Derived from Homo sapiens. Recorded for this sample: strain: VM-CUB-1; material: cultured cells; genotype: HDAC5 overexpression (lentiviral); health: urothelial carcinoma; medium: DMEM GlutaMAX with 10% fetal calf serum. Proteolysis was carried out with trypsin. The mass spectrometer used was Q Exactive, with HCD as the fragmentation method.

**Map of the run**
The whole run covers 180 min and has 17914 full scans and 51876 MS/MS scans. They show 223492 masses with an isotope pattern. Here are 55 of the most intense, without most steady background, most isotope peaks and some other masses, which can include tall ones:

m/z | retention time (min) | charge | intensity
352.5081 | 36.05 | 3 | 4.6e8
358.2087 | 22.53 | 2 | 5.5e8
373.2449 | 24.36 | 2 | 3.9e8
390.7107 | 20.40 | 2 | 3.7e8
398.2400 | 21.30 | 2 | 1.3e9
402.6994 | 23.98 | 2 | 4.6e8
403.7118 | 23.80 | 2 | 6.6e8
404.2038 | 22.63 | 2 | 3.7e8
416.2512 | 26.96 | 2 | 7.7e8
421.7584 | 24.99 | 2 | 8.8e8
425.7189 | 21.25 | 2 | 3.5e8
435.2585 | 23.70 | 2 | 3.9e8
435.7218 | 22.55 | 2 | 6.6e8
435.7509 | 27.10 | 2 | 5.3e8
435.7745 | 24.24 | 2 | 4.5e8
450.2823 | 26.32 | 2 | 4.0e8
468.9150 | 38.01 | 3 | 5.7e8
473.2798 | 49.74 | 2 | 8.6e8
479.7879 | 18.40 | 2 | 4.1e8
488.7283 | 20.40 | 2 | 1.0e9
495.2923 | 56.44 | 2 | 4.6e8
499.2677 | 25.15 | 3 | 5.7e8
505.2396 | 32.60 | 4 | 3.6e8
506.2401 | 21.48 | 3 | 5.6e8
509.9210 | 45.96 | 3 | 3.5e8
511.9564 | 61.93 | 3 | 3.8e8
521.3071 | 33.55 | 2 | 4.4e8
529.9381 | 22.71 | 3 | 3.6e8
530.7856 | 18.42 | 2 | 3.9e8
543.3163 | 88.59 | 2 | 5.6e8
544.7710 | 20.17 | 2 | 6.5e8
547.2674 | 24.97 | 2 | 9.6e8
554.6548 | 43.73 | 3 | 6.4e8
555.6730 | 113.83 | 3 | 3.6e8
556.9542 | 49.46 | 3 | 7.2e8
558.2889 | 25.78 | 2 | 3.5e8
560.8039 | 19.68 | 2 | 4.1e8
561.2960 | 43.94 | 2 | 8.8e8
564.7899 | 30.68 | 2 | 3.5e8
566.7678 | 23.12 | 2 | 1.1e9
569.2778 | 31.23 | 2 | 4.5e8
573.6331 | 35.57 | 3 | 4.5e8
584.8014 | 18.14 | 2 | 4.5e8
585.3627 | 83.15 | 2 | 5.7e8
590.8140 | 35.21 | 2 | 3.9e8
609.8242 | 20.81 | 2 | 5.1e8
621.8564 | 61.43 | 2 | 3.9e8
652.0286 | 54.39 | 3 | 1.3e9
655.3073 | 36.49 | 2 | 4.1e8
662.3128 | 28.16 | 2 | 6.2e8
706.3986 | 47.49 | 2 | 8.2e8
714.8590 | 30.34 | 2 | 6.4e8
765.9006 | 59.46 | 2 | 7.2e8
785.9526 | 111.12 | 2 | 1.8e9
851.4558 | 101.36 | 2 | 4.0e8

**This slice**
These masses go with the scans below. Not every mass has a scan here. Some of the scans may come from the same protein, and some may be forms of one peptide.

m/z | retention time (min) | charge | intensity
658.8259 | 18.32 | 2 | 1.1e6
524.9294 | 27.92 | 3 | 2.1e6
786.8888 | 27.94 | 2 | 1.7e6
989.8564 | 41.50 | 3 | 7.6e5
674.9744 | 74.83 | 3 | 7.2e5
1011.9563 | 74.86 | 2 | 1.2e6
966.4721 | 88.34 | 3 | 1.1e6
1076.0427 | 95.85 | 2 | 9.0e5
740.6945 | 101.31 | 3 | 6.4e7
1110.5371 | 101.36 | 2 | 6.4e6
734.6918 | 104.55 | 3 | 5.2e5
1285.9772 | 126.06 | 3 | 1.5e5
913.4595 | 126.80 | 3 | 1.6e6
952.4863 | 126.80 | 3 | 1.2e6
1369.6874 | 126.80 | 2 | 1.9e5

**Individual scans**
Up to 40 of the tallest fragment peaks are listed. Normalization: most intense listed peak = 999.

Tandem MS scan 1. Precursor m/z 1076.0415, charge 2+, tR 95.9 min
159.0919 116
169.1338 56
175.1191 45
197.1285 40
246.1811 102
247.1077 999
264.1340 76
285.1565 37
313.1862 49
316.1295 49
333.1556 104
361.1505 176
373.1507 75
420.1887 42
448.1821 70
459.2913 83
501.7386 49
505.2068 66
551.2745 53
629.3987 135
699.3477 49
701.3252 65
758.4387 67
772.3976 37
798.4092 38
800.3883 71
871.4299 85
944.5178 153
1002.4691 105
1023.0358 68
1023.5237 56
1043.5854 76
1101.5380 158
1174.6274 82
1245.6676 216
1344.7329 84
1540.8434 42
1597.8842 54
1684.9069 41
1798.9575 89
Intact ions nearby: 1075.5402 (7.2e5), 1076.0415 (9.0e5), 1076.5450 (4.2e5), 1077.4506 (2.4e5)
Fragment matches: 175.12 y1, 285.16 b3, 1002.47 y18-NH3++, 1043.59 b9, 1174.63 b10, 1245.67 b11
Proposed peptide: QVGEVKFVRMAGDETQ(deam)PTR via the M+2 peak
ID confidence: 0.30
Other contenders: QVGEVKFVRMAGDETQPTR via the M+3 peak 0.15
A deamidated peptide is hard to tell from a heavier isotope of the unmodified one.
Protein: Isoform 2 of Splicing regulatory glutamine/lysine-rich protein 1 (SREK1, Q8WXA9-2) (or a close relative), if the peptide is right

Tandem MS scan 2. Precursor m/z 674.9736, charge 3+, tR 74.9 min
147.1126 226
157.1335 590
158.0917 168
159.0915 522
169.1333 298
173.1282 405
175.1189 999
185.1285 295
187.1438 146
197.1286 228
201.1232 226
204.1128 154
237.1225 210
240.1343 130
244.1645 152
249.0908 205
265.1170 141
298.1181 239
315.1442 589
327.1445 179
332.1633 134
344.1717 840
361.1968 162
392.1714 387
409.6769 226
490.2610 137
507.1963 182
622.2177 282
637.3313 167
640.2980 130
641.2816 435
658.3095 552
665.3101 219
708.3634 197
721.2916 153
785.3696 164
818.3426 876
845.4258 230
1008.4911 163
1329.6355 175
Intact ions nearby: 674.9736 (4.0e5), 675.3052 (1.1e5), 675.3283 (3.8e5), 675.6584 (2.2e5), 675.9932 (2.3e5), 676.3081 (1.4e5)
Fragment matches: 158.09 y1-NH3, 175.12 y1, 201.12 a2, 392.17 y3, 409.68 y7++, 507.20 y4, 622.22 y5, 721.29 y6, 785.37 b7, 818.34 y7
Proposed peptide: LDQEDALLGSYPVDDGC(cam)R
ID confidence: 0.90
Protein: Tubulin-folding cofactor B (TBCB, Q99426)

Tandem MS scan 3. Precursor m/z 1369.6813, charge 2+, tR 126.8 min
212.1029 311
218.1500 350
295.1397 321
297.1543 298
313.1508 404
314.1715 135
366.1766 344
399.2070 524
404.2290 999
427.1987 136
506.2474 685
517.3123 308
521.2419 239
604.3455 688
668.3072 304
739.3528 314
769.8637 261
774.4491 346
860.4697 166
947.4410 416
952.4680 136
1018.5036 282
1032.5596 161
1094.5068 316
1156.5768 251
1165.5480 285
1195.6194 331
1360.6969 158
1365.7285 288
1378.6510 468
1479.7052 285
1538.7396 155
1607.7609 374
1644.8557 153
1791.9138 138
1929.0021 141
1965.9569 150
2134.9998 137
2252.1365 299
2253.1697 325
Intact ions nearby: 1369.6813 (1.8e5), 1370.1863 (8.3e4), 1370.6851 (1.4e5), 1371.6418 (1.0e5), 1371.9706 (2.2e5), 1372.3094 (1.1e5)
Fragment matches: 404.23 y3, 517.31 y4, 774.45 y6, 1018.50 y8, 1360.70 b12, 1378.65 y11, 1607.76 b14
Proposed peptide: VFTPEEAVNFILSC(cam)LEDEKIQTR
ID confidence: 0.90
Protein: Integrin-linked kinase-associated serine/threonine phosphatase 2C (ILKAP, Q9H0C8)

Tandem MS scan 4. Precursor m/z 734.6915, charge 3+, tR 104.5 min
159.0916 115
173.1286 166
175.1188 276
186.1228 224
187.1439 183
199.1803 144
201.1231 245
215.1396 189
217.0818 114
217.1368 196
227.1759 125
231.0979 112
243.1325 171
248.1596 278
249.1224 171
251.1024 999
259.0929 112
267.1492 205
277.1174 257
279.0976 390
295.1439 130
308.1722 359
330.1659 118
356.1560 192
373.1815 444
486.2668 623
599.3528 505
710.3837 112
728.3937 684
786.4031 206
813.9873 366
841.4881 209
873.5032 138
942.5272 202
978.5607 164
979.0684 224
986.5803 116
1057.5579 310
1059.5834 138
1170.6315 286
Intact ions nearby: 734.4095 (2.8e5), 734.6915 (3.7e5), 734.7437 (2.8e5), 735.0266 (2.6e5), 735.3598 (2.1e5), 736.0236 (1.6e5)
Fragment matches: 175.12 y1, 186.12 int. GK, 187.14 int. TI-CO, 199.18 int. II-CO, 215.14 int. TI, 217.08 int. DT, 227.18 int. II, 231.10 int. EE-CO, 243.13 int. IE, 249.12 int. FE-CO, 251.10 a2, 259.09 int. EE, 277.12 int. FE, 279.10 b2, 330.17 int. IDT, 356.16 y3-NH3, 373.18 y3, 486.27 y4, 599.35 y5, 710.38 y6-H2O, 728.39 y6, 841.49 y7, 942.53 y8, 1057.56 y9, 1170.63 y10
Proposed peptide: DYFEEYGKIDTIEIITD(-h2o)R
ID confidence: 0.65
Other contenders: DYFEEYGKIDTIEIIT(-h2o)DR 0.25
Positional isomers that this scan does not fully resolve.
Protein: Heterogeneous nuclear ribonucleoproteins A2/B1 (HNRNPA2B1, P22626)

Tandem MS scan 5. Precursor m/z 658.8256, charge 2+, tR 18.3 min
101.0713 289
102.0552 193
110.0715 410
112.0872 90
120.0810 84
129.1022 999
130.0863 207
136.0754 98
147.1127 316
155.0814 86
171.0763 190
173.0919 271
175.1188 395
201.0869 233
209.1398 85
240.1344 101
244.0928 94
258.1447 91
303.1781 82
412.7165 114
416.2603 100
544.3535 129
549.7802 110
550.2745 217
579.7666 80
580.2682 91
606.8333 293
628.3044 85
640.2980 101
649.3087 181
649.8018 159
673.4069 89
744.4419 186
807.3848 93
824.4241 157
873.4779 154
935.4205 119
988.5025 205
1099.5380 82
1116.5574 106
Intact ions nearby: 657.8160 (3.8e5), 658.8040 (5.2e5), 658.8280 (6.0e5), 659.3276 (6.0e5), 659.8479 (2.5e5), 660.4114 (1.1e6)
Fragment matches: 101.07 Imm-Q, 102.06 Imm-E, 112.09 Imm-R-NH3, 173.09 a2, 175.12 y1, 201.09 b2, 303.18 y2, 416.26 y3, 544.35 y4, 549.78 y9-H2O++, 550.27 y9-NH3++, 673.41 y5, 744.44 y6, 873.48 y7, 988.50 y8, 1099.54 y9-NH3, 1116.56 y9
Proposed peptide: AEQDEAEKLQR
ID confidence: 0.99
Protein: Ribosome biogenesis regulatory protein homolog (RRS1, Q15050)

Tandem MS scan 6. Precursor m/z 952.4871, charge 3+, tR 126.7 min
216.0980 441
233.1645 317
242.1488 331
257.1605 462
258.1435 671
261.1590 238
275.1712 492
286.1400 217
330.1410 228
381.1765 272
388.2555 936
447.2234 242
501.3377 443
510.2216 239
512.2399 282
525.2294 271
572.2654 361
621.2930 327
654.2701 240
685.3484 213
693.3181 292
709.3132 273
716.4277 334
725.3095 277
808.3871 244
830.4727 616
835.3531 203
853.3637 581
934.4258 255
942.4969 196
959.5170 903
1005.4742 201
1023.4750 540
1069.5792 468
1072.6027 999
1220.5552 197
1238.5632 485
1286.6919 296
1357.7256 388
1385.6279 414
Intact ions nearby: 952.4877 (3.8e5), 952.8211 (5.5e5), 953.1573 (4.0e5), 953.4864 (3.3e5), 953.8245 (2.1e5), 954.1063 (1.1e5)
Fragment matches: 216.10 int. SQ, 233.16 int. FI-CO, 242.15 int. QI, 257.16 y2-H2O, 258.14 y2-NH3, 261.16 int. FI, 275.17 y2, 286.14 int. ADV, 330.14 int. NSQ, 381.18 int. PPGE, 388.26 y3, 447.22 int. FIAD, 501.34 y4, 510.22 int. PPGEE, 525.23 b6, 654.27 b7, 716.43 y6, 725.31 b8, 830.47 y7, 835.35 b9-H2O, 853.36 b9, 934.43 b10-H2O, 942.50 y8-NH3, 959.52 y8, 1005.47 b11-H2O, 1023.48 b11, 1072.60 y9, 1220.56 b13-H2O, 1238.56 b13, 1286.69 y11, 1357.73 y12, 1385.63 b14
Proposed peptide: SGPPGEEAQVASQFIADVIENSQIIQK
ID confidence: 0.99
Protein: Exosome complex component RRP43 (EXOSC8, Q96B26)

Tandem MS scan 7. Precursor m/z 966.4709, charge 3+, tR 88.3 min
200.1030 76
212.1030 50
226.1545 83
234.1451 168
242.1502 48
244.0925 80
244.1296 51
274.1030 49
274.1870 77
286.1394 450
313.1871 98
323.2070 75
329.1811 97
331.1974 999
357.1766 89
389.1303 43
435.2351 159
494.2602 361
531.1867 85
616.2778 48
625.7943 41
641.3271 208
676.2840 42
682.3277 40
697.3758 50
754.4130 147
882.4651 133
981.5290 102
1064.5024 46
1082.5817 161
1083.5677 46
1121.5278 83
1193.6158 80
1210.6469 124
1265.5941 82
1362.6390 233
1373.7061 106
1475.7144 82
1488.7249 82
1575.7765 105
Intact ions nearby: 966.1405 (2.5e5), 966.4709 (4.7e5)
Fragment matches: 226.15 y2-H2O, 274.10 b4++, 754.41 y7, 1193.62 y12-NH3, 1210.65 y12
Proposed peptide: FHM(ox)DLFRMRC(cam)YLASLQGGELPNPK via the M+1 peak
ID confidence: 0.40
Other contenders: FHMDLFRM(ox)RC(cam)YLASLQGGELPNPK via the M+1 peak 0.10
Positional isomers that this scan does not fully resolve.
Protein: Rho guanine nucleotide exchange factor TIAM2 (TIAM2, Q8IVF5), if the peptide is right

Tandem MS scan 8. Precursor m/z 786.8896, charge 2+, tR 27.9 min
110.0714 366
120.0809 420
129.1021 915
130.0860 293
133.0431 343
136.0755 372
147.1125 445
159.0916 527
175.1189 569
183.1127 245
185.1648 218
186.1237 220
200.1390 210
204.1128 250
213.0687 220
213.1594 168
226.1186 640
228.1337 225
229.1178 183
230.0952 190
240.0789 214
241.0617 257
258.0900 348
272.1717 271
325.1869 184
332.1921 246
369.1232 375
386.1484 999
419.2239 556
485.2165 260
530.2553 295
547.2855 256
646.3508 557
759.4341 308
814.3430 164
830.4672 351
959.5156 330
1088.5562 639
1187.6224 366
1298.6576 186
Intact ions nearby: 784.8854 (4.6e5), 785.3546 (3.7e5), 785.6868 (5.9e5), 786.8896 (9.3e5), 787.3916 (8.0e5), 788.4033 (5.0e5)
Fragment matches: 129.10 y1-H2O, 130.09 y1-NH3, 133.04 a1, 147.11 y1, 185.16 int. IV-CO, 200.14 int. QV-CO, 213.16 int. IV, 226.12 int. PQ, 228.13 int. QV, 229.12 int. VE, 230.10 a2, 240.08 b2-H2O, 258.09 b2, 325.19 int. PQV, 332.19 y3, 369.12 b3-NH3, 386.15 b3, 419.22 y4, 485.22 b4, 530.26 y5-NH3, 547.29 y5, 646.35 y6, 759.43 y7, 814.34 b7, 830.47 y8, 959.52 y9, 1088.56 y10, 1187.62 y11, 1298.66 y12-NH3
Proposed peptide: C(cam)PQVEEAIVQSGQK
ID confidence: 0.99
Protein: Guanine nucleotide-binding protein-like 3 (GNL3, Q9BVP2)

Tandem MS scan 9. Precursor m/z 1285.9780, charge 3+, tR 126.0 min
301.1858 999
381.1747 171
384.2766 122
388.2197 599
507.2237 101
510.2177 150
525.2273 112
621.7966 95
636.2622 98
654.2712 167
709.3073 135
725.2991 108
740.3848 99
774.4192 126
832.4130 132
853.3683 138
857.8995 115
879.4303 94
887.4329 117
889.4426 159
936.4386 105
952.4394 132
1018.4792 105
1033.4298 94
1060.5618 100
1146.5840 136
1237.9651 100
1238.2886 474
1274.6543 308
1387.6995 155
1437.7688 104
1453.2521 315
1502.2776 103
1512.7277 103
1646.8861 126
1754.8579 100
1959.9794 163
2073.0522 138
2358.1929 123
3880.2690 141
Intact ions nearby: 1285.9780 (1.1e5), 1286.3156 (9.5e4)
Against scan 6, this peptide measures about 1000.47 Da heavier. Recurring here: that scan's b6, b7, b8 and b9. Moved by the same mass: that scan's y8 to 1959.98 (y17 here), y9 to 2073.05 (y18 here), y12 to 2358.19 (y21 here).
Fragment matches: 301.19 y3, 381.17 int. PPGE, 388.22 y4, 507.22 b6-H2O, 510.22 int. PPGEE, 525.23 b6, 636.26 b7-H2O, 654.27 b7, 725.30 b8, 774.42 y7, 853.37 b9, 889.44 y8, 952.44 b10, 1018.48 y9, 1146.58 y10, 1274.65 y11, 1387.70 y12, 1502.28 y27++, 1959.98 y17, 2073.05 y18, 2358.19 y21
Proposed peptide: SGPPGEEAQVASQFIADVIEN(deam)SQIIQKEDLC(cam)ISPGK
ID confidence: 0.70
Other contenders: SGPPGEEAQVASQFIADVIENSQ(deam)IIQKEDLC(cam)ISPGK 0.10
Positional isomers that this scan does not fully resolve.
Protein: Exosome complex component RRP43 (EXOSC8, Q96B26), if the peptide is right

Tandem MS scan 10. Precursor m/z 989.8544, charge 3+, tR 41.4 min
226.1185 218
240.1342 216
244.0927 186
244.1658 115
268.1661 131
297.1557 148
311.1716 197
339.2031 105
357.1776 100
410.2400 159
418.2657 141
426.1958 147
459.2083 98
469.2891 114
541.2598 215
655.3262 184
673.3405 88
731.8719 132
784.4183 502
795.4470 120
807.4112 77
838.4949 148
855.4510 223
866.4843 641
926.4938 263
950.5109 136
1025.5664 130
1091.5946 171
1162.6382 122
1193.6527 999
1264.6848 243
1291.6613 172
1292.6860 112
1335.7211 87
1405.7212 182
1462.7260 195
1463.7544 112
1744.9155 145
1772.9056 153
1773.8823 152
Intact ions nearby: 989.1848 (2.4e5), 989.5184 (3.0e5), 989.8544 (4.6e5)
Fragment matches: no assignments
Proposed peptide: unassigned

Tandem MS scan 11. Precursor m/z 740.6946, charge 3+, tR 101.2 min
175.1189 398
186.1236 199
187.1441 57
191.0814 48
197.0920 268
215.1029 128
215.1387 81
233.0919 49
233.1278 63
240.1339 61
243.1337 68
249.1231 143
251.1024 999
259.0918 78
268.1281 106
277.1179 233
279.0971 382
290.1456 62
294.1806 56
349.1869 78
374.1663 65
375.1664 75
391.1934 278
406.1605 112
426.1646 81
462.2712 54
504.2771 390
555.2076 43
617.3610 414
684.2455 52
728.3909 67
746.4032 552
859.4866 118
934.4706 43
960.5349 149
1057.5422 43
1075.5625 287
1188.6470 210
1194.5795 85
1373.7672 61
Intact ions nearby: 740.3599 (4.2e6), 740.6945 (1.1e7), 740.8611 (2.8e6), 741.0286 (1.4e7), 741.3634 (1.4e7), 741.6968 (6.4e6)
Fragment matches: 175.12 y1, 186.12 int. GK, 187.14 int. TI-CO, 215.14 int. TI, 243.13 int. IE, 249.12 int. FE-CO, 251.10 a2, 259.09 int. EE, 277.12 int. FE, 279.10 b2, 290.15 y2, 349.19 int. YGK, 374.17 y3-NH3, 391.19 y3, 406.16 int. FEE, 426.16 b3, 462.27 int. YGKI, 504.28 y4, 555.21 b4, 617.36 y5, 684.25 b5, 728.39 y6-H2O, 746.40 y6, 859.49 y7, 960.53 y8, 1057.54 y9-H2O, 1075.56 y9, 1188.65 y10, 1373.77 y12
Proposed peptide: DYFEEYGKIDTIEIITDR
ID confidence: 0.99
Protein: Heterogeneous nuclear ribonucleoproteins A2/B1 (HNRNPA2B1, P22626)

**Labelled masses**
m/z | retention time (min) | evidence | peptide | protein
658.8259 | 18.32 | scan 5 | AEQDEAEKLQR | RRS1
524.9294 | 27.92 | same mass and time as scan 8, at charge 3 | C(cam)PQVEEAIVQSGQK | GNL3
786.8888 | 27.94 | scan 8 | C(cam)PQVEEAIVQSGQK | GNL3
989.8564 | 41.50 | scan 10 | unassigned | -
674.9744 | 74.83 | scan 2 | LDQEDALLGSYPVDDGC(cam)R | TBCB
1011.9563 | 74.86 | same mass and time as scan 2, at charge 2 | LDQEDALLGSYPVDDGC(cam)R | TBCB
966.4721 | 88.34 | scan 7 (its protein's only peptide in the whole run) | FHM(ox)DLFRMRC(cam)YLASLQGGELPNPK via the M+1 peak (only a guess) | TIAM2, if the peptide is right (rests on one peptide)
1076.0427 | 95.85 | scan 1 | QVGEVKFVRMAGDETQ(deam)PTR via the M+2 peak (only a guess) | SREK1 (or a close relative), if the peptide is right
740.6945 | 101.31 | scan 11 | DYFEEYGKIDTIEIITDR | HNRNPA2B1
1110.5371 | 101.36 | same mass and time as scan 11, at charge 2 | DYFEEYGKIDTIEIITDR | HNRNPA2B1
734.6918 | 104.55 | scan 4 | DYFEEYGKIDTIEIITD(-h2o)R (site uncertain) | HNRNPA2B1
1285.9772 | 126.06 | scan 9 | SGPPGEEAQVASQFIADVIEN(deam)SQIIQKEDLC(cam)ISPGK (uncertain) | EXOSC8, if the peptide is right
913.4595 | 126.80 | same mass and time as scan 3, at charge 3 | VFTPEEAVNFILSC(cam)LEDEKIQTR | ILKAP
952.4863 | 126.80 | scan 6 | SGPPGEEAQVASQFIADVIENSQIIQK | EXOSC8
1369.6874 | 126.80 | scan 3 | VFTPEEAVNFILSC(cam)LEDEKIQTR | ILKAP